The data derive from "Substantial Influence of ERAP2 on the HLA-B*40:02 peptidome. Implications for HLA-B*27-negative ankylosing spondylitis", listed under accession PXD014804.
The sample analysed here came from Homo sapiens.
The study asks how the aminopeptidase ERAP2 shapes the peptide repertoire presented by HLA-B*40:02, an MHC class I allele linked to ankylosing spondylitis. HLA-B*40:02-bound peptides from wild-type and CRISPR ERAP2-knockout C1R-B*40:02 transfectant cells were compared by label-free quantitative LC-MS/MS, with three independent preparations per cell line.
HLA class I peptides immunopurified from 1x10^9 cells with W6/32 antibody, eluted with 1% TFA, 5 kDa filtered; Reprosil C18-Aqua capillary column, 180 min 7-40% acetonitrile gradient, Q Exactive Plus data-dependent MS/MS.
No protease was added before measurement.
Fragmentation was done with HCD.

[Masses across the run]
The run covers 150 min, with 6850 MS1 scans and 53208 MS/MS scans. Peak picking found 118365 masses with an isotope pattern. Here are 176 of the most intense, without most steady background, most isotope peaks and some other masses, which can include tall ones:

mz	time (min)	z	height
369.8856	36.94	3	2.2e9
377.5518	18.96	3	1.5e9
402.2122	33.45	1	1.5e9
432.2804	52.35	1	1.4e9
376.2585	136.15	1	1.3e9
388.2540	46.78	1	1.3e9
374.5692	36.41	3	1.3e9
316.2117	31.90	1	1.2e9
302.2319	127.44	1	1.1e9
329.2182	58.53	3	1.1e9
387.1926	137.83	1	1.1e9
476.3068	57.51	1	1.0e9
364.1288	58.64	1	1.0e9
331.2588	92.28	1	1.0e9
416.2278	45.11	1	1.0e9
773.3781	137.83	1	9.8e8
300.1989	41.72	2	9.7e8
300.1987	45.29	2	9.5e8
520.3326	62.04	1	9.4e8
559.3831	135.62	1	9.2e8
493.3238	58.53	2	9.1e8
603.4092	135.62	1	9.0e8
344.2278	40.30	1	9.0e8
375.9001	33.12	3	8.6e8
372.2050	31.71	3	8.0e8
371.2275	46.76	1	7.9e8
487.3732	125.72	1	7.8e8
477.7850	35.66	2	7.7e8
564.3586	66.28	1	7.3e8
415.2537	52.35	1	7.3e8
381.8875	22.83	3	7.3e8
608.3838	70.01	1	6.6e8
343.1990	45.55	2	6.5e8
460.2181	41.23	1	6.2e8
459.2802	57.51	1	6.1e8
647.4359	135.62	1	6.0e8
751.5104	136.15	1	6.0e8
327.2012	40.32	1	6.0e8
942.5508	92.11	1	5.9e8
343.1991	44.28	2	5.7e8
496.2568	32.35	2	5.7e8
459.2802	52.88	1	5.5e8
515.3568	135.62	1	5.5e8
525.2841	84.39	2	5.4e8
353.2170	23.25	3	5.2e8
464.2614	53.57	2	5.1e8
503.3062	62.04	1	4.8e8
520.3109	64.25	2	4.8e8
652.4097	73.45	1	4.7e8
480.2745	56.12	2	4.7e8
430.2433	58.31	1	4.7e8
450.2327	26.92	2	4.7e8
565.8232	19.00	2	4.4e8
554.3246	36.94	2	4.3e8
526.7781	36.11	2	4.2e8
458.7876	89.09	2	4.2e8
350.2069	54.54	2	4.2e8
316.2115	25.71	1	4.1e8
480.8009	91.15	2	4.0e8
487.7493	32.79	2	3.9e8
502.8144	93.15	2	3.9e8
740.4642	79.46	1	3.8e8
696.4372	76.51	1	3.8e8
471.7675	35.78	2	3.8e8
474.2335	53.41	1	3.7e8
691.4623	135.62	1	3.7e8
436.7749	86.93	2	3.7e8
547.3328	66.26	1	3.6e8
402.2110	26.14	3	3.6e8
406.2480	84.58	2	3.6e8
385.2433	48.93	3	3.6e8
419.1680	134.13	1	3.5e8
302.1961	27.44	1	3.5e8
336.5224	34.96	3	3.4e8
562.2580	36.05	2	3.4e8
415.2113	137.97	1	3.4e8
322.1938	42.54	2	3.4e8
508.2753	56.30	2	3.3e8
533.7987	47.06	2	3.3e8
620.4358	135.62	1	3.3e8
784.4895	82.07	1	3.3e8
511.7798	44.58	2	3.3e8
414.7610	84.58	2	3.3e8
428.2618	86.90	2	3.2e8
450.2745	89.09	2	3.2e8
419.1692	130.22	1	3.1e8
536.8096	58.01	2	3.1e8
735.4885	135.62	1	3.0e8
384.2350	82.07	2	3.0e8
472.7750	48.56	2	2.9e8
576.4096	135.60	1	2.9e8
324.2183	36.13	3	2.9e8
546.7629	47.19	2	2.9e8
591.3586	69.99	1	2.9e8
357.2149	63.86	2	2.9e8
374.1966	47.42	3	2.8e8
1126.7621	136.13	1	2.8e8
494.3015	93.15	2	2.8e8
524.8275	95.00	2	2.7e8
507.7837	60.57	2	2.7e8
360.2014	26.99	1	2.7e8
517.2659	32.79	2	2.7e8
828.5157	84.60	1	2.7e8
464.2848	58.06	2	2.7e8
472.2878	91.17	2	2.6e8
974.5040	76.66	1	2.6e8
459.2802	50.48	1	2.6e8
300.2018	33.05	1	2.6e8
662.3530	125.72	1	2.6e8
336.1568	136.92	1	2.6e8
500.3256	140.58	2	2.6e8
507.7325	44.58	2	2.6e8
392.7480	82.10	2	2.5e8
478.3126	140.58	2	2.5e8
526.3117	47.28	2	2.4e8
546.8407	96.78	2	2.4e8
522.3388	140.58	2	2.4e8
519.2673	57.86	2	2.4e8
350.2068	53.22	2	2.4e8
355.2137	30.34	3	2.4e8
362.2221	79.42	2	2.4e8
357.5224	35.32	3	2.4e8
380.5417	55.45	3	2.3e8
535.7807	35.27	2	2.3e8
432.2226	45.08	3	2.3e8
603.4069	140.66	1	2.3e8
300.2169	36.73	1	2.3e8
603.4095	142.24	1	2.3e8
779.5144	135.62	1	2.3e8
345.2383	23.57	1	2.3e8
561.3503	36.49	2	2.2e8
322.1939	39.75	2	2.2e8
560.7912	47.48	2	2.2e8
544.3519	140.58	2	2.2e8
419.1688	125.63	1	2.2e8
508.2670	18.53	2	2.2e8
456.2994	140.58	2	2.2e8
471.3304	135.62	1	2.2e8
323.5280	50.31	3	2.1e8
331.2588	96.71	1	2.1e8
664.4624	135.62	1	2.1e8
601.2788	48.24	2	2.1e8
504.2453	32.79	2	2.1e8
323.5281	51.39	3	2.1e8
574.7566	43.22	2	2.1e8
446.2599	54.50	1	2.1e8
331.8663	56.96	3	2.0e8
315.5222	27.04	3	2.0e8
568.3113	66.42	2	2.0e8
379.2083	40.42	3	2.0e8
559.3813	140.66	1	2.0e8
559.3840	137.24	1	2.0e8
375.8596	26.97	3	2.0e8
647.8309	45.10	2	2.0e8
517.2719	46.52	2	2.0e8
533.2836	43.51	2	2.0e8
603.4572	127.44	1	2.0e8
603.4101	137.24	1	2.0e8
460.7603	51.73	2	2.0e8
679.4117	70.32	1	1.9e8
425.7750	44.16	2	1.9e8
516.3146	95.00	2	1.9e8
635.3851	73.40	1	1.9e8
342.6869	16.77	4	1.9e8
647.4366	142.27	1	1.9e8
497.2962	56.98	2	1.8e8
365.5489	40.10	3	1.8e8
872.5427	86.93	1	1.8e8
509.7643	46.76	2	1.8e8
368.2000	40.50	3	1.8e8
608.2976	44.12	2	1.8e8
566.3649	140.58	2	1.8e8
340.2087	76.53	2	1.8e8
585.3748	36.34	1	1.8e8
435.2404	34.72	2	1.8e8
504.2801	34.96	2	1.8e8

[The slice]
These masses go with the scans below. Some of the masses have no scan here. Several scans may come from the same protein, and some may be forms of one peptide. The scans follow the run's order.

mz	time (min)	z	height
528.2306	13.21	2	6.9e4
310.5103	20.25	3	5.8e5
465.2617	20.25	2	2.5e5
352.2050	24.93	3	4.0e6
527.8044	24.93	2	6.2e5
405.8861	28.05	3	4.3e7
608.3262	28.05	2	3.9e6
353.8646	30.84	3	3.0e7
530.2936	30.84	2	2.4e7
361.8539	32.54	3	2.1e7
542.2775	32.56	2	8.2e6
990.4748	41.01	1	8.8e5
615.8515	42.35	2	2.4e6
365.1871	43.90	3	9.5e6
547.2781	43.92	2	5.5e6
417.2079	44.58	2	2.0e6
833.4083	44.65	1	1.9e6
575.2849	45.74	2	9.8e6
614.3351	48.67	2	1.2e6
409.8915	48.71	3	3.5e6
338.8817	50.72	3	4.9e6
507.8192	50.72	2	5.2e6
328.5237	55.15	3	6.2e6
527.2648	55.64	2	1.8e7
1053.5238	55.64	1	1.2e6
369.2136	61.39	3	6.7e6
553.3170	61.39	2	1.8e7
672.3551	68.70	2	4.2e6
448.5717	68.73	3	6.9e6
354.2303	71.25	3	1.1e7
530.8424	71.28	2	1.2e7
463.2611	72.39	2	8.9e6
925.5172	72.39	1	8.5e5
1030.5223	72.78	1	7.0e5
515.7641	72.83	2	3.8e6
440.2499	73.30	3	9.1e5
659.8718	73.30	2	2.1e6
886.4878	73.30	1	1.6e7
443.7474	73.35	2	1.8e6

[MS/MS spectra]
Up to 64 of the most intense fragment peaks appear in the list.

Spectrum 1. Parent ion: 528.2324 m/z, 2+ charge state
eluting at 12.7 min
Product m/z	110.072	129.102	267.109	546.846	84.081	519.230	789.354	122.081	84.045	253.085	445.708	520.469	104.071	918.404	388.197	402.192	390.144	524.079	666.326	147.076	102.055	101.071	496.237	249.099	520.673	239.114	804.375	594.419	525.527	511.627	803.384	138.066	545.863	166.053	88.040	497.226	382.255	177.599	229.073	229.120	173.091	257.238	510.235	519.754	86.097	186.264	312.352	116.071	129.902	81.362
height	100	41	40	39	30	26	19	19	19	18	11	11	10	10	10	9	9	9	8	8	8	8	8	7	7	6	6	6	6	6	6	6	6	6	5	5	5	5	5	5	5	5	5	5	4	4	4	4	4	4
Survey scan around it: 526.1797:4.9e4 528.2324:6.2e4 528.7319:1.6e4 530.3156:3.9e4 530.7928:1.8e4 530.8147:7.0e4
Proposed peptides: {"HETGQLHSM(ox)": "very high, 99%"}
Source protein: Pre-mRNA-processing factor 40 homolog B (PRPF40B, Q6NWY9)
Assigned peaks:
| m/z | ion |
|---|---|
| 166.05 | y1 |
| 253.09 | y2 |
| 390.14 | y3 |
| 789.35 | y7 |
| 918.40 | y8 |
| 267.11 | b2 |
| 666.33 | b6 |
| 803.38 | b7 |
| 402.19 | b7^2 |
| 445.71 | b8^2 |
| 249.10 | b2-H2O |
| 239.11 | a2 |
| 519.23 | parent-H2O^2 |
| 84.05 | E-H2O immonium |
| 86.10 | L/I immonium |
| 101.07 | Q immonium |
| 102.06 | E immonium |
| 110.07 | H immonium |

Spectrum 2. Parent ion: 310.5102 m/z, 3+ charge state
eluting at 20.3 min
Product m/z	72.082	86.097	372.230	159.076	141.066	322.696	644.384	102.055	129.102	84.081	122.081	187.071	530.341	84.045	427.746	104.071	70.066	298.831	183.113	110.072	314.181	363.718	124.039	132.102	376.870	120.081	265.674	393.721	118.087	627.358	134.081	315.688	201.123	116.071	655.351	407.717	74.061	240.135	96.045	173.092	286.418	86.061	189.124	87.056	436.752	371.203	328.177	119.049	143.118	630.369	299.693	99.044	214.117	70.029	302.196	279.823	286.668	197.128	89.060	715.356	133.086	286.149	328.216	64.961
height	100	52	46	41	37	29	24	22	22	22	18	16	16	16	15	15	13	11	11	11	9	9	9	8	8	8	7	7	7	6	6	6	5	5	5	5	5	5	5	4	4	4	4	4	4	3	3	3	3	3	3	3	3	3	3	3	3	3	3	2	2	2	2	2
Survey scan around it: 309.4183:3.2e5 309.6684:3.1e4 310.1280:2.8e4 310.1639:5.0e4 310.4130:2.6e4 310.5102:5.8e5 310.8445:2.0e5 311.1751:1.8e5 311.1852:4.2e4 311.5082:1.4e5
Proposed peptides: {"GEVNGRKGL": "very high, 99%"}
Source protein: Crk-like protein (CRKL, P46109)
Assigned peaks:
| m/z | ion |
|---|---|
| 132.10 | y1 |
| 189.12 | y2 |
| 530.34 | y5 |
| 265.67 | y5^2 |
| 644.38 | y6 |
| 322.70 | y6^2 |
| 372.23 | y7^2 |
| 436.75 | y8^2 |
| 187.07 | b2 |
| 371.20 | b7^2 |
| 627.36 | y6-NH3 |
| 314.18 | y6-NH3^2 |
| 363.72 | y7-NH3^2 |
| 427.75 | y8-H2O^2 |
| 159.08 | a2 |
| 214.12 | int. VN |
| 72.08 | V immonium |
| 84.05 | E-H2O immonium |
| 84.08 | K-NH3 immonium |
| 86.10 | L/I immonium |
| 87.06 | N immonium |
| 102.06 | E immonium |

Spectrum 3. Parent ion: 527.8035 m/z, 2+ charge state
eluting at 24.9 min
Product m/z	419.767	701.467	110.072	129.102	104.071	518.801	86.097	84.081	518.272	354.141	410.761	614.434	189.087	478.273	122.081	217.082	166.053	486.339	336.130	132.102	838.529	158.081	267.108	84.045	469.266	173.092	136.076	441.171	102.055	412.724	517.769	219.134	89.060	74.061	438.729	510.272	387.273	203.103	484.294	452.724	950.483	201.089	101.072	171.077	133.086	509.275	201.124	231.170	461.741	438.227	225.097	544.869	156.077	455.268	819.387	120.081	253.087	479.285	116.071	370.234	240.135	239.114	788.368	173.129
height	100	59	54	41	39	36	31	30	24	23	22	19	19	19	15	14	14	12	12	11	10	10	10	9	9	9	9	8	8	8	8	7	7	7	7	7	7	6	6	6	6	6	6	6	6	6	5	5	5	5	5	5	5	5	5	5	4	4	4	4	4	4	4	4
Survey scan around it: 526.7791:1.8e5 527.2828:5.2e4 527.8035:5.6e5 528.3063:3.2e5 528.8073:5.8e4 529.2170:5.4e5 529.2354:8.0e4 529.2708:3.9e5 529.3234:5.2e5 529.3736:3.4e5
Proposed peptides: {"SEHSKVRLV": "very high, 99%"}
Source protein: DNA repair protein RAD51 homolog 3 (RAD51C, O43502)
Assigned peaks:
| m/z | ion |
|---|---|
| 231.17 | y2 |
| 387.27 | y3 |
| 486.34 | y4 |
| 614.43 | y5 |
| 701.47 | y6 |
| 838.53 | y7 |
| 419.77 | y7^2 |
| 484.29 | y8^2 |
| 217.08 | b2 |
| 354.14 | b3 |
| 441.17 | b4 |
| 412.72 | b7^2 |
| 469.27 | b8^2 |
| 410.76 | y7-H2O^2 |
| 336.13 | b3-H2O |
| 189.09 | a2 |
| 518.80 | parent-H2O^2 |
| 225.10 | int. HS |
| 239.11 | int. EH-CO |
| 267.11 | int. EH |
| 84.05 | E-H2O immonium |
| 84.08 | K-NH3 immonium |
| 86.10 | L/I immonium |
| 102.06 | E immonium |
| 110.07 | H immonium |

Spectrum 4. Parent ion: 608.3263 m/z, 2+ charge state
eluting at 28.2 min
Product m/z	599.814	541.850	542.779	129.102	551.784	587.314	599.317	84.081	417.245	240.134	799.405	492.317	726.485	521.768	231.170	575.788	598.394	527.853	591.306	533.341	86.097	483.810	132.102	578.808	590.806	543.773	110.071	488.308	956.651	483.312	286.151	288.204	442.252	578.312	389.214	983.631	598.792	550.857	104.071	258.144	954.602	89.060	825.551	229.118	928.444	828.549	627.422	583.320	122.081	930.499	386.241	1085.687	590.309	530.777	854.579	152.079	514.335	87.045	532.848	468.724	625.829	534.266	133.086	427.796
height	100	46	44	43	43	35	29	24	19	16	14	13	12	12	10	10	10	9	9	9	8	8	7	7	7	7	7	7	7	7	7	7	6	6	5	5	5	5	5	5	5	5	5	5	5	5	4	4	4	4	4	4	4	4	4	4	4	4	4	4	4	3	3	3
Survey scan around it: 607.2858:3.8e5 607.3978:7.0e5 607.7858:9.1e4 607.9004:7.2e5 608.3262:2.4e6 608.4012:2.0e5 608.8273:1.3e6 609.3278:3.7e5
Proposed peptides: {"REREVEERL": "very high, 99%"}
Source protein: Eukaryotic translation initiation factor 4B (EIF4B, P23588)
Assigned peaks:
| m/z | ion |
|---|---|
| 132.10 | y1 |
| 288.20 | y2 |
| 417.25 | y3 |
| 930.50 | y7 |
| 286.15 | b2 |
| 442.25 | b3 |
| 799.41 | b6 |
| 928.44 | b7 |
| 542.78 | b8^2 |
| 534.27 | b8-NH3^2 |
| 599.32 | parent-H2O^2 |
| 599.81 | parent-NH3^2 |
| 86.10 | L/I immonium |

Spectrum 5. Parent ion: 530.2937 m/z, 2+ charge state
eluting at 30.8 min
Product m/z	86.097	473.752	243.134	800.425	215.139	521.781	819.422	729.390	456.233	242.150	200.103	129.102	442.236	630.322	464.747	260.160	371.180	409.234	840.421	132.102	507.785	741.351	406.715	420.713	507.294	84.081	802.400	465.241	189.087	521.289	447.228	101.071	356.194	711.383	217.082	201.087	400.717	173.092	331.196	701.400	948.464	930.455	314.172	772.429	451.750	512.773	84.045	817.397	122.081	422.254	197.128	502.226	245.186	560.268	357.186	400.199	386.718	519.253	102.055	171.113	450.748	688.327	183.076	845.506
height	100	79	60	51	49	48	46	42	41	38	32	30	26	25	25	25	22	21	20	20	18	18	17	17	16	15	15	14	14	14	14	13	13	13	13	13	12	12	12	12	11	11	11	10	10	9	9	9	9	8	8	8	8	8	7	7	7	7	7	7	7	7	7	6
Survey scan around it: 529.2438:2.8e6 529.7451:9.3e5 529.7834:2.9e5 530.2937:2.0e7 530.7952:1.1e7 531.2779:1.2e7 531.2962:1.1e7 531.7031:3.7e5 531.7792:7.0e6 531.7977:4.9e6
Proposed peptides: {"SEREKVAQL": "very high, 99%"}
Source protein: pre-rRNA 2'-O-ribose RNA methyltransferase FTSJ3 (FTSJ3, Q8IY81)
Assigned peaks:
| m/z | ion |
|---|---|
| 132.10 | y1 |
| 260.16 | y2 |
| 331.20 | y3 |
| 422.25 | y7^2 |
| 217.08 | b2 |
| 502.23 | b4 |
| 630.32 | b5 |
| 729.39 | b6 |
| 800.43 | b7 |
| 400.72 | b7^2 |
| 464.75 | b8^2 |
| 242.15 | y2-H2O |
| 243.13 | y2-NH3 |
| 314.17 | y3-NH3 |
| 711.38 | b6-H2O |
| 356.19 | b6-H2O^2 |
| 456.23 | b8-NH3^2 |
| 189.09 | a2 |
| 772.43 | a7 |
| 521.29 | parent-H2O^2 |
| 521.78 | parent-NH3^2 |
| 171.11 | int. VA |
| 200.10 | int. AQ |
| 84.05 | E-H2O immonium |
| 84.08 | K-NH3 immonium |
| 86.10 | L/I immonium |
| 101.07 | Q immonium |
| 102.06 | E immonium |

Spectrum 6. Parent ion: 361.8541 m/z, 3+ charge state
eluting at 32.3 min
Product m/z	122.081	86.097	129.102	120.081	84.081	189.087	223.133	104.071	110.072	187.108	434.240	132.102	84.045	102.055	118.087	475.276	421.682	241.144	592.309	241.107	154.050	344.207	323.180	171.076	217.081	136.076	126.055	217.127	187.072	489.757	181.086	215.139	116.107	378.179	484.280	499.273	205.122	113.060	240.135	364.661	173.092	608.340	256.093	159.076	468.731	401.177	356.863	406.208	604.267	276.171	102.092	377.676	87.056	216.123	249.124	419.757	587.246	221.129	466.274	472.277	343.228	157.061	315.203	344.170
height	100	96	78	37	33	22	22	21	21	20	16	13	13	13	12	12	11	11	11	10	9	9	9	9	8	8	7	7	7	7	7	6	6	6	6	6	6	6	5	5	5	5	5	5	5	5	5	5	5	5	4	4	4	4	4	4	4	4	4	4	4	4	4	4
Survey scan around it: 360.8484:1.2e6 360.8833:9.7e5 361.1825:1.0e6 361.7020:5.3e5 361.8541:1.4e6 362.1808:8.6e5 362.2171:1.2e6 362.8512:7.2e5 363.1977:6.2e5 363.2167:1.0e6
Proposed peptides: {"SEFKYNKPA": "very high, 98%"}
Source protein: Ubiquitin-conjugating enzyme E2 T (UBE2T, Q9NPD8)
Assigned peaks:
| m/z | ion |
|---|---|
| 187.11 | y2 |
| 315.20 | y3 |
| 592.31 | y5 |
| 434.24 | y7^2 |
| 217.08 | b2 |
| 489.76 | y8-H2O^2 |
| 189.09 | a2 |
| 84.05 | E-H2O immonium |
| 84.08 | K-NH3 immonium |
| 87.06 | N immonium |
| 102.06 | E immonium |
| 120.08 | F immonium |
| 136.08 | Y immonium |

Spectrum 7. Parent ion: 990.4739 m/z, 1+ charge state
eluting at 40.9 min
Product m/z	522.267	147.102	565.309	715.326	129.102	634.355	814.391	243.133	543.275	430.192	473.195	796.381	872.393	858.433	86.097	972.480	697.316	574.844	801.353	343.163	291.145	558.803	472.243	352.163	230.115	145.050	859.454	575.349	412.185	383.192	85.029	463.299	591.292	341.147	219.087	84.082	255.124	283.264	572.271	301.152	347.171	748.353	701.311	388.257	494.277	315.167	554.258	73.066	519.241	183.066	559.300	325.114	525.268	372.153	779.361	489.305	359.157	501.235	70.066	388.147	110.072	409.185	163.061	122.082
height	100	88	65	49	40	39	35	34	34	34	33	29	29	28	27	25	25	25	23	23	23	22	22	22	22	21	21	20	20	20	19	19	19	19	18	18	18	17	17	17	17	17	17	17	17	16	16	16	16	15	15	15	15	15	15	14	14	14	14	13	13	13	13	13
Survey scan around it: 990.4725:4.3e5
Proposed peptides: {"IETQAGDVSA": "very high, 99%"}
Source protein: ATP synthase F(1) complex subunit alpha, mitochondrial (ATP5F1A, P25705)
Assigned peaks:
| m/z | ion |
|---|---|
| 519.24 | y6 |
| 748.35 | y8 |
| 243.13 | b2 |
| 472.24 | b4 |
| 543.28 | b5 |
| 715.33 | b7 |
| 814.39 | b8 |
| 430.19 | y5-H2O |
| 501.24 | y6-H2O |
| 525.27 | b5-H2O |
| 697.32 | b7-H2O |
| 796.38 | b8-H2O |
| 972.48 | parent-H2O |
| 301.15 | int. TQA |
| 341.15 | int. ETQ-H2O |
| 343.16 | int. AGDV |
| 359.16 | int. ETQ |
| 372.15 | int. QAGD |
| 86.10 | L/I immonium |

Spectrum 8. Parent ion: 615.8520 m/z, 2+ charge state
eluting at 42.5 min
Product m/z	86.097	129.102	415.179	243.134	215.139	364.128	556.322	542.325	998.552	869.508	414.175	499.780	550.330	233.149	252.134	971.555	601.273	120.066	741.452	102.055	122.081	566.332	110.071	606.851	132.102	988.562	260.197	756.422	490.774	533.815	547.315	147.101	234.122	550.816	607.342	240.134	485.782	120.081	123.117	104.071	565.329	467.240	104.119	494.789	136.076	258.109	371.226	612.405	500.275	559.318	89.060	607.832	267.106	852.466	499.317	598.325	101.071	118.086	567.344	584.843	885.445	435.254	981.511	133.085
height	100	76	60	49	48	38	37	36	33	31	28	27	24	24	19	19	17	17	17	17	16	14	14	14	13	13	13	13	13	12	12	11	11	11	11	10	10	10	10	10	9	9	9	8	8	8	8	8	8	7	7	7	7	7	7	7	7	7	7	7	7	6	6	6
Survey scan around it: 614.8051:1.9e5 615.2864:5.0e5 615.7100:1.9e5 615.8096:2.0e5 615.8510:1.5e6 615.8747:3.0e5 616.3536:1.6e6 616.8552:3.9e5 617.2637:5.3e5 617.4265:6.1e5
Proposed peptides: {"LEKKIEQELT": "very high, 99%"}
Source protein: Charged multivesicular body protein 4b (CHMP4B, Q9H444)
Assigned peaks:
| m/z | ion |
|---|---|
| 120.07 | y1 |
| 233.15 | y2 |
| 988.56 | y8 |
| 494.79 | y8^2 |
| 243.13 | b2 |
| 371.23 | b3 |
| 499.32 | b4 |
| 612.41 | b5 |
| 741.45 | b6 |
| 869.51 | b7 |
| 435.25 | b7^2 |
| 998.55 | b8 |
| 499.78 | b8^2 |
| 556.32 | b9^2 |
| 102.06 | y1-H2O |
| 485.78 | y8-H2O^2 |
| 981.51 | b8-NH3 |
| 490.77 | b8-H2O^2 |
| 547.32 | b9-H2O^2 |
| 215.14 | a2 |
| 606.85 | parent-H2O^2 |
| 607.34 | parent-NH3^2 |
| 258.11 | int. EQ |
| 86.10 | L/I immonium |
| 101.07 | Q immonium |

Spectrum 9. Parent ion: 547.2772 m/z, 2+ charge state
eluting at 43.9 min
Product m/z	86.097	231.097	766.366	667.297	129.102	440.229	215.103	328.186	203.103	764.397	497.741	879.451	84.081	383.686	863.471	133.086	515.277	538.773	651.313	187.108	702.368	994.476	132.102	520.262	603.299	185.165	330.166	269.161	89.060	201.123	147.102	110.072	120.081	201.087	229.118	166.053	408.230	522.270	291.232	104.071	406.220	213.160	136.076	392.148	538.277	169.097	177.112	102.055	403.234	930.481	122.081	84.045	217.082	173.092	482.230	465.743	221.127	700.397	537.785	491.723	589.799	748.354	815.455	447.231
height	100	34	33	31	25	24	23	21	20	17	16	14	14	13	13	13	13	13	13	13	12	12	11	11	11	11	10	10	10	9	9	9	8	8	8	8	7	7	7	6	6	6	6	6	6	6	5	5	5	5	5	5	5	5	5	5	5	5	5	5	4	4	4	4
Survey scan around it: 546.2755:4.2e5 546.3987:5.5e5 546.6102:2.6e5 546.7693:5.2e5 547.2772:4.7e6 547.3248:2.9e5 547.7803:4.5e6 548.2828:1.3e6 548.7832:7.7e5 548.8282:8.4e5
Proposed peptides: {"VDIVM(ox)NHHL": "very high, 99%"}
Source protein: Translationally-controlled tumor protein (TPT1, P13693)
Assigned peaks:
| m/z | ion |
|---|---|
| 132.10 | y1 |
| 269.16 | y2 |
| 406.22 | y3 |
| 520.26 | y4 |
| 667.30 | y5 |
| 766.37 | y6 |
| 383.69 | y6^2 |
| 879.45 | y7 |
| 440.23 | y7^2 |
| 994.48 | y8 |
| 497.74 | y8^2 |
| 215.10 | b2 |
| 328.19 | b3 |
| 603.30 | y5-CH4SO |
| 702.37 | y6-CH4SO |
| 815.46 | y7-CH4SO |
| 408.23 | y7-CH4SO^2 |
| 930.48 | y8-CH4SO |
| 465.74 | y8-CH4SO^2 |
| 187.11 | a2 |
| 515.28 | parent-CH4SO^2 |
| 185.17 | int. IV-CO |
| 201.12 | int. DI-CO |
| 213.16 | int. IV |
| 229.12 | int. DI |
| 86.10 | L/I immonium |
| 110.07 | H immonium |

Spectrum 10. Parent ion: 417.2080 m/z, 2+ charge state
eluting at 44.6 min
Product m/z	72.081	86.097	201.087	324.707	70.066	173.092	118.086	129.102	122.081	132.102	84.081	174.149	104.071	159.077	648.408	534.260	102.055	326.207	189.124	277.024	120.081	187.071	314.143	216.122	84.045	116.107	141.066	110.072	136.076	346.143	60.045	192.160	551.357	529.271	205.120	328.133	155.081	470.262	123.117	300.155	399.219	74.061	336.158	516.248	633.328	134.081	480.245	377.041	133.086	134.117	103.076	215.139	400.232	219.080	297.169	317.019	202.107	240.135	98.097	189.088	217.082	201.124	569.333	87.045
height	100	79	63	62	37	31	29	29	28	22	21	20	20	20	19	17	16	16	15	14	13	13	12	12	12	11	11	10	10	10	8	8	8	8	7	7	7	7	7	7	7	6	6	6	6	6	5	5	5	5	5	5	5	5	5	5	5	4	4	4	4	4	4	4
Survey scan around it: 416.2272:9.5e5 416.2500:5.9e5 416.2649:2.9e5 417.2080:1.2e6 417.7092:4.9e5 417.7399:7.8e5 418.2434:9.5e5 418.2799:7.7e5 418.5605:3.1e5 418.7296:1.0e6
Proposed peptides: {"AEVPTM(ox)AV": "very high, 99%"}
Source protein: DNA-directed RNA polymerases I and III subunit RPAC1 (POLR1C, O15160)
Assigned peaks:
| m/z | ion |
|---|---|
| 118.09 | y1 |
| 189.12 | y2 |
| 336.16 | y3 |
| 534.26 | y5 |
| 633.33 | y6 |
| 201.09 | b2 |
| 300.16 | b3 |
| 470.26 | y5-CH4SO |
| 516.25 | y5-H2O |
| 569.33 | y6-CH4SO |
| 480.25 | b5-H2O |
| 173.09 | a2 |
| 328.13 | int. PTM(ox)-H2O |
| 346.14 | int. PTM(ox) |
| 70.07 | P immonium |
| 72.08 | V immonium |
| 74.06 | T immonium |
| 84.05 | E-H2O immonium |
| 102.06 | E immonium |

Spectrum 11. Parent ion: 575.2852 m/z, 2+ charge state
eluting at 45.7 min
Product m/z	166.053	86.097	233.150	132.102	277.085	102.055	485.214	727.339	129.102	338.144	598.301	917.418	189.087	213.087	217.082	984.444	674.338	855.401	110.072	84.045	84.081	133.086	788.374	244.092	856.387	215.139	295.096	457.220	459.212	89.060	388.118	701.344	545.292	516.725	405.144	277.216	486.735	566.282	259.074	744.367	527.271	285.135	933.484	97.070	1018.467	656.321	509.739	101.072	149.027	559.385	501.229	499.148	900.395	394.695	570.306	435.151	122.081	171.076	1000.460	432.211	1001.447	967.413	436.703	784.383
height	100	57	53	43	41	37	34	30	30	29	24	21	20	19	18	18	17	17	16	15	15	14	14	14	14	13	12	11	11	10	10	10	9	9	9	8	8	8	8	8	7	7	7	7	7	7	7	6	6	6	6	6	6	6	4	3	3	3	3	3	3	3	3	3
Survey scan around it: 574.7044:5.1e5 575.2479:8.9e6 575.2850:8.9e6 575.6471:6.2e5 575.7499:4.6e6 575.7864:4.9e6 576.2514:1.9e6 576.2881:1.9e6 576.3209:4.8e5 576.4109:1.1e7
Proposed peptides: {"SEKSLENETL": "very high, 99%"}
Source protein: Eukaryotic translation initiation factor 4B (EIF4B, P23588)
Assigned peaks:
| m/z | ion |
|---|---|
| 132.10 | y1 |
| 233.15 | y2 |
| 933.48 | y8 |
| 217.08 | b2 |
| 432.21 | b4 |
| 545.29 | b5 |
| 674.34 | b6 |
| 788.37 | b7 |
| 394.70 | b7^2 |
| 917.42 | b8 |
| 459.21 | b8^2 |
| 1018.47 | b9 |
| 509.74 | b9^2 |
| 215.14 | y2-H2O |
| 701.34 | y6-NH3 |
| 656.32 | b6-H2O |
| 900.40 | b8-NH3 |
| 1000.46 | b9-H2O |
| 1001.45 | b9-NH3 |
| 501.23 | b9-NH3^2 |
| 189.09 | a2 |
| 566.28 | parent-H2O^2 |
| 84.05 | E-H2O immonium |
| 84.08 | K-NH3 immonium |
| 86.10 | L/I immonium |
| 102.06 | E immonium |

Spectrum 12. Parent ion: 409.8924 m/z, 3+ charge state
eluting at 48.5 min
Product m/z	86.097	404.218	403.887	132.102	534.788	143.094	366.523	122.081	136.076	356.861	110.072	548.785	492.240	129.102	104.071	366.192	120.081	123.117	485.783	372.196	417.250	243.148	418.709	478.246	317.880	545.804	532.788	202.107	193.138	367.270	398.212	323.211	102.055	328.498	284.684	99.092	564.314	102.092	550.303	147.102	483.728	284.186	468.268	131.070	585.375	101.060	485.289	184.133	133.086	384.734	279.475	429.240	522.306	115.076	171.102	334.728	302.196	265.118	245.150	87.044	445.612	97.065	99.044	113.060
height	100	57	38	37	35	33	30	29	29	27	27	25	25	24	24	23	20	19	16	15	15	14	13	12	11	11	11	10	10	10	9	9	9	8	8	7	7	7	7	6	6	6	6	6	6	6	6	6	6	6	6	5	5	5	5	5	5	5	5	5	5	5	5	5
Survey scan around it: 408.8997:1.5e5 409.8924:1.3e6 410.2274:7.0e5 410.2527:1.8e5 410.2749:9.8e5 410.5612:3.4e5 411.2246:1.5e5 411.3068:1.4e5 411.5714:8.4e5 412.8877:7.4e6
Proposed peptides: {"QEHRLFERL": "very high, 98%"}
Source protein: Condensin complex subunit 1 (NCAPD2, Q15021)
Assigned peaks:
| m/z | ion |
|---|---|
| 132.10 | y1 |
| 417.25 | y3 |
| 564.31 | y4 |
| 485.78 | y7^2 |
| 550.30 | y8^2 |
| 548.79 | b8^2 |
| 403.89 | parent-H2O^3 |
| 404.22 | parent-NH3^3 |
| 86.10 | L/I immonium |
| 102.06 | E immonium |
| 110.07 | H immonium |
| 120.08 | F immonium |

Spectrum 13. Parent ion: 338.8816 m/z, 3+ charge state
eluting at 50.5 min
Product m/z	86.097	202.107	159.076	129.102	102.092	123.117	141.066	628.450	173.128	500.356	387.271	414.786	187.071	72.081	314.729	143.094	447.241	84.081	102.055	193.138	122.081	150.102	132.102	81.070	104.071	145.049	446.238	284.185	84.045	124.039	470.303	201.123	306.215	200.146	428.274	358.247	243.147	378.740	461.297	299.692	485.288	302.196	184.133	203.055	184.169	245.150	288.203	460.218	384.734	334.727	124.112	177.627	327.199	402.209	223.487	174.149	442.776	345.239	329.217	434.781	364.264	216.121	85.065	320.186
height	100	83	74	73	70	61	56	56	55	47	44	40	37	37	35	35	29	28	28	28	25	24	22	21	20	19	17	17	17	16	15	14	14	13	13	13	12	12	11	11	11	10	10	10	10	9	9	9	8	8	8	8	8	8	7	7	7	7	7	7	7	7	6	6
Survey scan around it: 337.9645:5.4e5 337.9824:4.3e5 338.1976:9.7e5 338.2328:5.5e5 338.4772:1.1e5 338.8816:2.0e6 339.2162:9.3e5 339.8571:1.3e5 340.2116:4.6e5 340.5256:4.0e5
Proposed peptides: {"GETVKIVRI": "very high, 99%"}
Source protein: Protein PALS1 (PALS1, Q8N3R9)
Assigned peaks:
| m/z | ion |
|---|---|
| 132.10 | y1 |
| 288.20 | y2 |
| 387.27 | y3 |
| 500.36 | y4 |
| 628.45 | y5 |
| 314.73 | y5^2 |
| 364.26 | y6^2 |
| 414.79 | y7^2 |
| 187.07 | b2 |
| 306.22 | y5-NH3^2 |
| 470.30 | y8-H2O^2 |
| 159.08 | a2 |
| 329.22 | int. TVK |
| 72.08 | V immonium |
| 84.05 | E-H2O immonium |
| 84.08 | K-NH3 immonium |
| 86.10 | L/I immonium |
| 102.06 | E immonium |

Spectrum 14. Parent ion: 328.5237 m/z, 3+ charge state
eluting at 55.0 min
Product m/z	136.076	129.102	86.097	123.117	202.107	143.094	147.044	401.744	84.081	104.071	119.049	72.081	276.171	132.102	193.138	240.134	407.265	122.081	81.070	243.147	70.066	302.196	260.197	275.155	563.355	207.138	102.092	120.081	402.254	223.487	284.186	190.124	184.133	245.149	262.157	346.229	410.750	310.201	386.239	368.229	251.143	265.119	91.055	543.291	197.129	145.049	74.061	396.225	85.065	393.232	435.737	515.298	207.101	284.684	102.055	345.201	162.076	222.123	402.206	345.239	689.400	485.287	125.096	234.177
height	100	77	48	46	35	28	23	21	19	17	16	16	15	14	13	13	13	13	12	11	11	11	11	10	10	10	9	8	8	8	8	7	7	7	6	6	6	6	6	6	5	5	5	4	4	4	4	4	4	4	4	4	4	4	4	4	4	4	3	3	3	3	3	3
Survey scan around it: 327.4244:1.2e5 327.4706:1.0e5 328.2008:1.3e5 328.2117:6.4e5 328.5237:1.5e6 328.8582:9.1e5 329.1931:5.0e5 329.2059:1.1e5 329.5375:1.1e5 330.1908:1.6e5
Proposed peptides: {"YEKGVFKL": "very high, 99%"}
Source protein: Ubiquitin-conjugating enzyme E2 T (UBE2T, Q9NPD8)
Assigned peaks:
| m/z | ion |
|---|---|
| 132.10 | y1 |
| 260.20 | y2 |
| 407.27 | y3 |
| 563.36 | y5 |
| 346.23 | y6^2 |
| 410.75 | y7^2 |
| 401.74 | y7-H2O^2 |
| 265.12 | a2 |
| 72.08 | V immonium |
| 84.08 | K-NH3 immonium |
| 86.10 | L/I immonium |
| 102.06 | E immonium |
| 120.08 | F immonium |
| 136.08 | Y immonium |

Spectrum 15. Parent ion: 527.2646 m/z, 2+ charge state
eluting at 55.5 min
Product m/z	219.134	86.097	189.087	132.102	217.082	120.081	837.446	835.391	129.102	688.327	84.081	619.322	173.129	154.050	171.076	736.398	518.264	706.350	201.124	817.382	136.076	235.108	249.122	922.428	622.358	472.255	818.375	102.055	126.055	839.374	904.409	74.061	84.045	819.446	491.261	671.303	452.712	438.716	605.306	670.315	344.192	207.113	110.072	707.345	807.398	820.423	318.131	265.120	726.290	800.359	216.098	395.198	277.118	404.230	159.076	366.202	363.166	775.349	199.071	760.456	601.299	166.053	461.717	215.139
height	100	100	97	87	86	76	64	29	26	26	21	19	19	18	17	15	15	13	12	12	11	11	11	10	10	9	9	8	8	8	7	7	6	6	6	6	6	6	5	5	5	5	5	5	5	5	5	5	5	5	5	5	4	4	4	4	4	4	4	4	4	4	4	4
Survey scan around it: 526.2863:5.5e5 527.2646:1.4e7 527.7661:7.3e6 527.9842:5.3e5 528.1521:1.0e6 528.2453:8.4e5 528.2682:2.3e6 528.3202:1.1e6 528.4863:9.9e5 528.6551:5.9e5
Proposed peptides: {"SETNKGAFSL": "very high, 99%"}
Source protein: Tyrosine-protein kinase Blk (BLK, P51451)
Assigned peaks:
| m/z | ion |
|---|---|
| 132.10 | y1 |
| 219.13 | y2 |
| 366.20 | y3 |
| 622.36 | y6 |
| 736.40 | y7 |
| 837.45 | y8 |
| 217.08 | b2 |
| 318.13 | b3 |
| 688.33 | b7 |
| 835.39 | b8 |
| 922.43 | b9 |
| 461.72 | b9^2 |
| 201.12 | y2-H2O |
| 820.42 | y8-NH3 |
| 199.07 | b2-H2O |
| 670.32 | b7-H2O |
| 671.30 | b7-NH3 |
| 817.38 | b8-H2O |
| 818.38 | b8-NH3 |
| 904.41 | b9-H2O |
| 452.71 | b9-H2O^2 |
| 189.09 | a2 |
| 807.40 | a8 |
| 518.26 | parent-H2O^2 |
| 207.11 | int. FS-CO |
| 216.10 | int. TN |
| 235.11 | int. FS |
| 344.19 | int. TNK |
| 363.17 | int. GAFS |
| 404.23 | int. KGAF |
| 74.06 | T immonium |
| 84.05 | E-H2O immonium |
| 84.08 | K-NH3 immonium |
| 86.10 | L/I immonium |
| 102.06 | E immonium |
| 120.08 | F immonium |

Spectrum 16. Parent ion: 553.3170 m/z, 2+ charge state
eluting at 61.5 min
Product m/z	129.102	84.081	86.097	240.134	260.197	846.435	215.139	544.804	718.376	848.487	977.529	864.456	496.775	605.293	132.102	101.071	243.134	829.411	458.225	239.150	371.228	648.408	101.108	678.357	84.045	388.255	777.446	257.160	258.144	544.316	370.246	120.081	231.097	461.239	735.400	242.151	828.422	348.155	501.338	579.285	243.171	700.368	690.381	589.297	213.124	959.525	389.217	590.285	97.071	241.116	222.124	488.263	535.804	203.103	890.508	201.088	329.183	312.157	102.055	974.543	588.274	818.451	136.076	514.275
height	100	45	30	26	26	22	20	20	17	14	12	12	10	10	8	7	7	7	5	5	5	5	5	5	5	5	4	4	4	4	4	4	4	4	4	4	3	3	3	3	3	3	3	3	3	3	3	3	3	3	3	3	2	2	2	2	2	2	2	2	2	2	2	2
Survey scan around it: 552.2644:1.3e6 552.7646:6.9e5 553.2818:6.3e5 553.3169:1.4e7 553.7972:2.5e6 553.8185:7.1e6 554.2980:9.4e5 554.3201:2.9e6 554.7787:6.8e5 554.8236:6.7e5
Proposed peptides: {"KEAEFLQKL": "very high, 99%"}
Source protein: Putative PIP5K1A and PSMD4-like protein (PIPSL, A2A3N6) (or a close relative)
Assigned peaks:
| m/z | ion |
|---|---|
| 132.10 | y1 |
| 260.20 | y2 |
| 388.26 | y3 |
| 501.34 | y4 |
| 648.41 | y5 |
| 777.45 | y6 |
| 848.49 | y7 |
| 977.53 | y8 |
| 258.14 | b2 |
| 329.18 | b3 |
| 458.23 | b4 |
| 605.29 | b5 |
| 718.38 | b6 |
| 846.44 | b7 |
| 243.17 | y2-NH3 |
| 370.25 | y3-H2O |
| 371.23 | y3-NH3 |
| 959.53 | y8-H2O |
| 240.13 | b2-H2O |
| 241.12 | b2-NH3 |
| 312.16 | b3-NH3 |
| 700.37 | b6-H2O |
| 828.42 | b7-H2O |
| 829.41 | b7-NH3 |
| 101.11 | a1 |
| 690.38 | a6 |
| 544.32 | parent-H2O^2 |
| 544.80 | parent-NH3^2 |
| 201.09 | int. EA |
| 242.15 | int. LQ |
| 257.16 | int. QK |
| 348.16 | int. AEF |
| 389.22 | int. FLQ |
| 461.24 | int. AEFL |
| 84.05 | E-H2O immonium |
| 84.08 | K-NH3 immonium |
| 86.10 | L/I immonium |
| 101.07 | Q immonium |
| 102.06 | E immonium |
| 120.08 | F immonium |

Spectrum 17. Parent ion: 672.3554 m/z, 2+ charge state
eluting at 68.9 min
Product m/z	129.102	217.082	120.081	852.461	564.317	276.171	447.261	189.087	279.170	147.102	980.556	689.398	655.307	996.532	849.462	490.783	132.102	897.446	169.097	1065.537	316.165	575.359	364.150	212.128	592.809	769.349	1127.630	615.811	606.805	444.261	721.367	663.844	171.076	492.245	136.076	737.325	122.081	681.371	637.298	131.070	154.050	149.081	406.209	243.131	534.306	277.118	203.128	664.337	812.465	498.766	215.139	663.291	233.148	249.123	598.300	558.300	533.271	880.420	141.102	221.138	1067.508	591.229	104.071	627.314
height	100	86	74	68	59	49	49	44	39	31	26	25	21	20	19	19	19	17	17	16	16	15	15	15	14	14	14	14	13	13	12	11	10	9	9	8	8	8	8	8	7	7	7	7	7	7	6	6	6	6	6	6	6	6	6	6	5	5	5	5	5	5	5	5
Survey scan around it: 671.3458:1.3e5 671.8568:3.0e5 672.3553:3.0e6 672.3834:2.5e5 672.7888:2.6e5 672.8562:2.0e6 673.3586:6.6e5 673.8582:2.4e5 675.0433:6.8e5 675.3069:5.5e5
Relative to scan 6, this peptide measures about 260.16 Da heavier. The peaks in common include that scan's b2. Shifted by that mass, divided by the ion's charge: scan 6's y2 to 447.26 (y4 here), y3 to 575.36 (y5 here), y5 to 852.46 (y7 here), y7^2 to 564.32 (y9^2 here).
Proposed peptides: {"SEFKYNKPAFL": "very high, 99%"}
Source protein: Ubiquitin-conjugating enzyme E2 T (UBE2T, Q9NPD8)
Assigned peaks:
| m/z | ion |
|---|---|
| 132.10 | y1 |
| 279.17 | y2 |
| 447.26 | y4 |
| 575.36 | y5 |
| 689.40 | y6 |
| 852.46 | y7 |
| 980.56 | y8 |
| 490.78 | y8^2 |
| 1127.63 | y9 |
| 564.32 | y9^2 |
| 217.08 | b2 |
| 364.15 | b3 |
| 492.25 | b4 |
| 655.31 | b5 |
| 769.35 | b6 |
| 897.45 | b7 |
| 1065.54 | b9 |
| 533.27 | b9^2 |
| 606.81 | b10^2 |
| 637.30 | b5-H2O |
| 880.42 | b7-NH3 |
| 189.09 | a2 |
| 627.31 | a5 |
| 663.84 | parent-NH3^2 |
| 141.10 | int. PA-CO |
| 169.10 | int. PA |
| 249.12 | int. EF-CO |
| 276.17 | int. FK |
| 277.12 | int. EF |
| 316.17 | int. PAF |
| 406.21 | int. KYN |
| 444.26 | int. KPAF |
| 534.31 | int. KYNK |
| 120.08 | F immonium |
| 136.08 | Y immonium |

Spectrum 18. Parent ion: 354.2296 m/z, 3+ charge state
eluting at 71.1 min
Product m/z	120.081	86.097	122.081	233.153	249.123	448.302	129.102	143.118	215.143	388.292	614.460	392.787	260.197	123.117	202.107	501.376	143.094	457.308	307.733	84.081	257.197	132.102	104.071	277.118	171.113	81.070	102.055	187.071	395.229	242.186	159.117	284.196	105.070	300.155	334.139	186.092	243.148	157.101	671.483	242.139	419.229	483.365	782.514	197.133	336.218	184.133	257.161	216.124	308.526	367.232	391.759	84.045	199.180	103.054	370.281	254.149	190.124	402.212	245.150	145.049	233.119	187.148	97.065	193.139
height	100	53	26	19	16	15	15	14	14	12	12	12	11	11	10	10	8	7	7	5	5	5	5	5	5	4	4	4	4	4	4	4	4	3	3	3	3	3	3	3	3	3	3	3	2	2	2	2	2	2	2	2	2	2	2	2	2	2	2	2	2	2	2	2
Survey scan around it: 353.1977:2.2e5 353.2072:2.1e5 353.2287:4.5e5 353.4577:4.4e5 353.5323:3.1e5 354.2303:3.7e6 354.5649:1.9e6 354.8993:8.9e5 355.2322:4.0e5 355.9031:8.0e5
Proposed peptides: {"FEGILIKKL": "very high, 99%"}
Source protein: Bcl-2-related protein A1 (BCL2A1, Q16548)
Assigned peaks:
| m/z | ion |
|---|---|
| 132.10 | y1 |
| 260.20 | y2 |
| 388.29 | y3 |
| 501.38 | y4 |
| 614.46 | y5 |
| 307.73 | y5^2 |
| 392.79 | y7^2 |
| 457.31 | y8^2 |
| 277.12 | b2 |
| 334.14 | b3 |
| 242.19 | y2-H2O |
| 370.28 | y3-H2O |
| 483.37 | y4-H2O |
| 448.30 | y8-H2O^2 |
| 249.12 | a2 |
| 143.12 | int. GI-CO |
| 171.11 | int. GI |
| 187.07 | int. EG |
| 257.20 | int. KK |
| 284.20 | int. GIL |
| 300.16 | int. EGI |
| 84.05 | E-H2O immonium |
| 84.08 | K-NH3 immonium |
| 86.10 | L/I immonium |
| 102.06 | E immonium |
| 120.08 | F immonium |

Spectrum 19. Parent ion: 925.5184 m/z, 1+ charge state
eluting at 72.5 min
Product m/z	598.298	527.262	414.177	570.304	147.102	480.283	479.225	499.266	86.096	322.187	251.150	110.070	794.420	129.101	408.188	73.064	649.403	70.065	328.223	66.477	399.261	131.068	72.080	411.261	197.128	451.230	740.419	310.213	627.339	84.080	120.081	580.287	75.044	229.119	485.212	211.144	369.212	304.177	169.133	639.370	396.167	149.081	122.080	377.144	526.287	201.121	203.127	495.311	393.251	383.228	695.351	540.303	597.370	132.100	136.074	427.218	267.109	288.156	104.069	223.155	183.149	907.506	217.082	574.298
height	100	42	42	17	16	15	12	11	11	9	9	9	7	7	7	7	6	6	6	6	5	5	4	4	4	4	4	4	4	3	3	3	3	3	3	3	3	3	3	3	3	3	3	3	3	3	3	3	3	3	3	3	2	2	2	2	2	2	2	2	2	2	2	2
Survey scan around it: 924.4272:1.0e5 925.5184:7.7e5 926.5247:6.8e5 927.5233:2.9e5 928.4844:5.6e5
Proposed peptides: {"FEHLAPVL": "very high, 99%"}
Source protein: Condensin complex subunit 1 (NCAPD2, Q15021)
Assigned peaks:
| m/z | ion |
|---|---|
| 132.10 | y1 |
| 328.22 | y3 |
| 399.26 | y4 |
| 649.40 | y6 |
| 414.18 | b3 |
| 527.26 | b4 |
| 598.30 | b5 |
| 695.35 | b6 |
| 794.42 | b7 |
| 310.21 | y3-H2O |
| 580.29 | b5-H2O |
| 499.27 | a4 |
| 570.30 | a5 |
| 907.51 | parent-H2O |
| 169.13 | int. PV-CO |
| 197.13 | int. PV |
| 223.16 | int. HL-CO |
| 251.15 | int. HL |
| 267.11 | int. EH |
| 322.19 | int. HLA |
| 451.23 | int. EHLA |
| 70.07 | P immonium |
| 72.08 | V immonium |
| 86.10 | L/I immonium |
| 110.07 | H immonium |
| 120.08 | F immonium |

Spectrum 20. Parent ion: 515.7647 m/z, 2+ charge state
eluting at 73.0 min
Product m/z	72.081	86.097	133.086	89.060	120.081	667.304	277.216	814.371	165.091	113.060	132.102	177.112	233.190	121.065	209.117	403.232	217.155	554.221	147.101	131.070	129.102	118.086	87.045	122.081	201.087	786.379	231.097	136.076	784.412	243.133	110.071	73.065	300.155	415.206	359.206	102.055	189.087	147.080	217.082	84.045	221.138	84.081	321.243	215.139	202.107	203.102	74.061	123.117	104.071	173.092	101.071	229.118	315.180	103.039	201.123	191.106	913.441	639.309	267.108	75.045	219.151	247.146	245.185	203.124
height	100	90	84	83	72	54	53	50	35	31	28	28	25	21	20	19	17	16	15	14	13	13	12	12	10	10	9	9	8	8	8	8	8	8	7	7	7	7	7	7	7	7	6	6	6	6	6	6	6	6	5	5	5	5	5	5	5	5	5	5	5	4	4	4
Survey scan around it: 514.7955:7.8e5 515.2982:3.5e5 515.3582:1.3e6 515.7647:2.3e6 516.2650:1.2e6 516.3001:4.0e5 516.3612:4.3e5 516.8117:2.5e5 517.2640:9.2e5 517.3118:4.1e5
Proposed peptides: {"HESAEIFVV": "very high, 98%"}
Source protein: pre-rRNA 2'-O-ribose RNA methyltransferase FTSJ3 (FTSJ3, Q8IY81)
Assigned peaks:
| m/z | ion |
|---|---|
| 118.09 | y1 |
| 217.16 | y2 |
| 267.11 | b2 |
| 554.22 | b5 |
| 667.30 | b6 |
| 814.37 | b7 |
| 913.44 | b8 |
| 639.31 | a6 |
| 786.38 | a7 |
| 72.08 | V immonium |
| 84.05 | E-H2O immonium |
| 86.10 | L/I immonium |
| 102.06 | E immonium |
| 110.07 | H immonium |
| 120.08 | F immonium |

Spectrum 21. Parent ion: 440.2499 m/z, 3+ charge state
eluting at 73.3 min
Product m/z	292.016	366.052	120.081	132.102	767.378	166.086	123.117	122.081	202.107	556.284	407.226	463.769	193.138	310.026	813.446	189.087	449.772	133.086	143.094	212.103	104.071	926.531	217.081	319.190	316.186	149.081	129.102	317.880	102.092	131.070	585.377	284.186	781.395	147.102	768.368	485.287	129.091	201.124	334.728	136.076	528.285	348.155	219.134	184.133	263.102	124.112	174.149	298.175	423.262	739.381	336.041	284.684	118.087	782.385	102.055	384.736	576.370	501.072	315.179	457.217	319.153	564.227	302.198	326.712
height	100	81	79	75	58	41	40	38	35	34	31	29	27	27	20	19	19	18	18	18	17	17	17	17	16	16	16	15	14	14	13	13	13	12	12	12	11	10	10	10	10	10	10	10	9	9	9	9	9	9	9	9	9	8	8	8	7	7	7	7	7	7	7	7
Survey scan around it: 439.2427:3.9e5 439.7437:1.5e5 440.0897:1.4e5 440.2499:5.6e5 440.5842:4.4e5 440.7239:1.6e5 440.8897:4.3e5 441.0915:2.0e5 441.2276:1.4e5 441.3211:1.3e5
Proposed peptides: {"KEKVNVDIINF": "high, 90%"}
Source protein: Putative PIP5K1A and PSMD4-like protein (PIPSL, A2A3N6) (or a close relative)
Assigned peaks:
| m/z | ion |
|---|---|
| 166.09 | y1 |
| 813.45 | b7 |
| 407.23 | b7^2 |
| 926.53 | b8 |
| 463.77 | b8^2 |
| 263.10 | y2-NH3 |
| 102.06 | E immonium |
| 120.08 | F immonium |

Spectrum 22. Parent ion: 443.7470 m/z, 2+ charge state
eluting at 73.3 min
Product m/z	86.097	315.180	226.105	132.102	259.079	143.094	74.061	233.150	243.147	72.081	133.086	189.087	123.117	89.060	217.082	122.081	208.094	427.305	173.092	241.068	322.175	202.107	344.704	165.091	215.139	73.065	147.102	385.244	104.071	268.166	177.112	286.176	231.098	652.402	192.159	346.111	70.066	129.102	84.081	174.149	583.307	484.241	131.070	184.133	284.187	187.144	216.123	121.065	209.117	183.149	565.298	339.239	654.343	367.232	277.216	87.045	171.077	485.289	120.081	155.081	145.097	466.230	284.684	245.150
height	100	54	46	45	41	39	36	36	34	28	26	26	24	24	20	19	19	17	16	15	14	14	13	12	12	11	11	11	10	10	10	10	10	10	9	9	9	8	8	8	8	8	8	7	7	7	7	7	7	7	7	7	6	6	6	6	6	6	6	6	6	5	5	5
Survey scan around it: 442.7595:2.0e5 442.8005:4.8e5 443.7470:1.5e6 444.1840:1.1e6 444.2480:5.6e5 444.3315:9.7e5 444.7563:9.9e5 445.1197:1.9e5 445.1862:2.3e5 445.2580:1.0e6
Proposed peptides: {"SEGPIVATL": "very high, 99%"}
Source protein: WD repeat-containing protein 62 (WDR62, O43379)
Assigned peaks:
| m/z | ion |
|---|---|
| 132.10 | y1 |
| 233.15 | y2 |
| 217.08 | b2 |
| 484.24 | b5 |
| 583.31 | b6 |
| 654.34 | b7 |
| 215.14 | y2-H2O |
| 286.18 | y3-H2O |
| 385.24 | y4-H2O |
| 652.40 | y7-H2O |
| 466.23 | b5-H2O |
| 565.30 | b6-H2O |
| 189.09 | a2 |
| 268.17 | int. GPI |
| 367.23 | int. GPIV |
| 70.07 | P immonium |
| 72.08 | V immonium |
| 74.06 | T immonium |
| 86.10 | L/I immonium |

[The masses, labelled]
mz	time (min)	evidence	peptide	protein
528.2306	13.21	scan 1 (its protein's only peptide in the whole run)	HETGQLHSM(ox)	PRPF40B (rests on one peptide)
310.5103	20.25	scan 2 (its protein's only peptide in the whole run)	GEVNGRKGL	CRKL (rests on one peptide)
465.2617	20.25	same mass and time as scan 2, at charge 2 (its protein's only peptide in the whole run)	GEVNGRKGL	CRKL (rests on one peptide)
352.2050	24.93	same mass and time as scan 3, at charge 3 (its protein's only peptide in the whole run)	SEHSKVRLV	RAD51C (rests on one peptide)
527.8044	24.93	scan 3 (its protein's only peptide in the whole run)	SEHSKVRLV	RAD51C (rests on one peptide)
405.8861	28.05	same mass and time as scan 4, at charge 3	REREVEERL	EIF4B
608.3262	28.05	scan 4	REREVEERL	EIF4B
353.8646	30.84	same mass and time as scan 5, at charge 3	SEREKVAQL	FTSJ3
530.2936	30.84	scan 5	SEREKVAQL	FTSJ3
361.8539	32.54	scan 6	SEFKYNKPA	UBE2T
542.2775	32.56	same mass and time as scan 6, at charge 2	SEFKYNKPA	UBE2T
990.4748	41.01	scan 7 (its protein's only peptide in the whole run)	IETQAGDVSA	ATP5F1A (rests on one peptide)
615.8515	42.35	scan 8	LEKKIEQELT	CHMP4B
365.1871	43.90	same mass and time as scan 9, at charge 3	VDIVM(ox)NHHL	TPT1
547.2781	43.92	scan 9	VDIVM(ox)NHHL	TPT1
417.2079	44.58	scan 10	AEVPTM(ox)AV	POLR1C
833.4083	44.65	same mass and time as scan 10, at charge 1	AEVPTM(ox)AV	POLR1C
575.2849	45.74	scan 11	SEKSLENETL	EIF4B
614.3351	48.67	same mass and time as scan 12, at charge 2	QEHRLFERL	NCAPD2
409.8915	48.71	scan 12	QEHRLFERL	NCAPD2
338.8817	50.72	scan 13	GETVKIVRI	PALS1
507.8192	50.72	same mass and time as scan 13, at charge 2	GETVKIVRI	PALS1
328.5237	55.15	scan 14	YEKGVFKL	UBE2T
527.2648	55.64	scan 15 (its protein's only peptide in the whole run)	SETNKGAFSL	BLK (rests on one peptide)
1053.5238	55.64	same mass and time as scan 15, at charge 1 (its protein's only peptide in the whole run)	SETNKGAFSL	BLK (rests on one peptide)
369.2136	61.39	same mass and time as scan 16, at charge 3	KEAEFLQKL	PIPSL (or a close relative)
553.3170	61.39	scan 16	KEAEFLQKL	PIPSL (or a close relative)
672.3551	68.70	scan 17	SEFKYNKPAFL	UBE2T
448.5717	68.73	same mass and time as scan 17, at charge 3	SEFKYNKPAFL	UBE2T
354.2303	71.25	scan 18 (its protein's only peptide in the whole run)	FEGILIKKL	BCL2A1 (rests on one peptide)
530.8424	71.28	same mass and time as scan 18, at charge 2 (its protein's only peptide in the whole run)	FEGILIKKL	BCL2A1 (rests on one peptide)
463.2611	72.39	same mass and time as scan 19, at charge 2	FEHLAPVL	NCAPD2
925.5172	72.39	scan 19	FEHLAPVL	NCAPD2
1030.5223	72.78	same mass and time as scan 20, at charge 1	HESAEIFVV	FTSJ3
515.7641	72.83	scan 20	HESAEIFVV	FTSJ3
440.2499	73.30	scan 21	KEKVNVDIINF	PIPSL (or a close relative)
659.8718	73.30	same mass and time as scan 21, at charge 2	KEKVNVDIINF	PIPSL (or a close relative)
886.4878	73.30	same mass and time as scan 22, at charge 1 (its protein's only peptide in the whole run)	SEGPIVATL	WDR62 (rests on one peptide)
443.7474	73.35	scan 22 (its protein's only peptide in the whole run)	SEGPIVATL	WDR62 (rests on one peptide)

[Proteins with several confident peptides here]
- Scans 4 and 11: 2 peptides of Eukaryotic translation initiation factor 4B (EIF4B, P23588). These scans cover residues 372-380 and 442-451 of its 611 residues.
- Scans 5 and 20: 2 peptides of pre-rRNA 2'-O-ribose RNA methyltransferase FTSJ3 (FTSJ3, Q8IY81). These scans cover residues 188-196 and 774-782 of its 847 residues.
- Scans 6, 14 and 17: 3 peptides of Ubiquitin-conjugating enzyme E2 T (UBE2T, Q9NPD8). These scans cover residues 46-53 and 130-140 of its 197 residues.
- Scans 12 and 19: 2 peptides of Condensin complex subunit 1 (NCAPD2, Q15021). These scans cover residues 251-258 and 841-849 of its 1401 residues.
- Scans 16 and 21: 2 peptides of Putative PIP5K1A and PSMD4-like protein (PIPSL, A2A3N6). These scans cover residues 146-154 and 618-628 of its 862 residues. Each could also come from a close relative.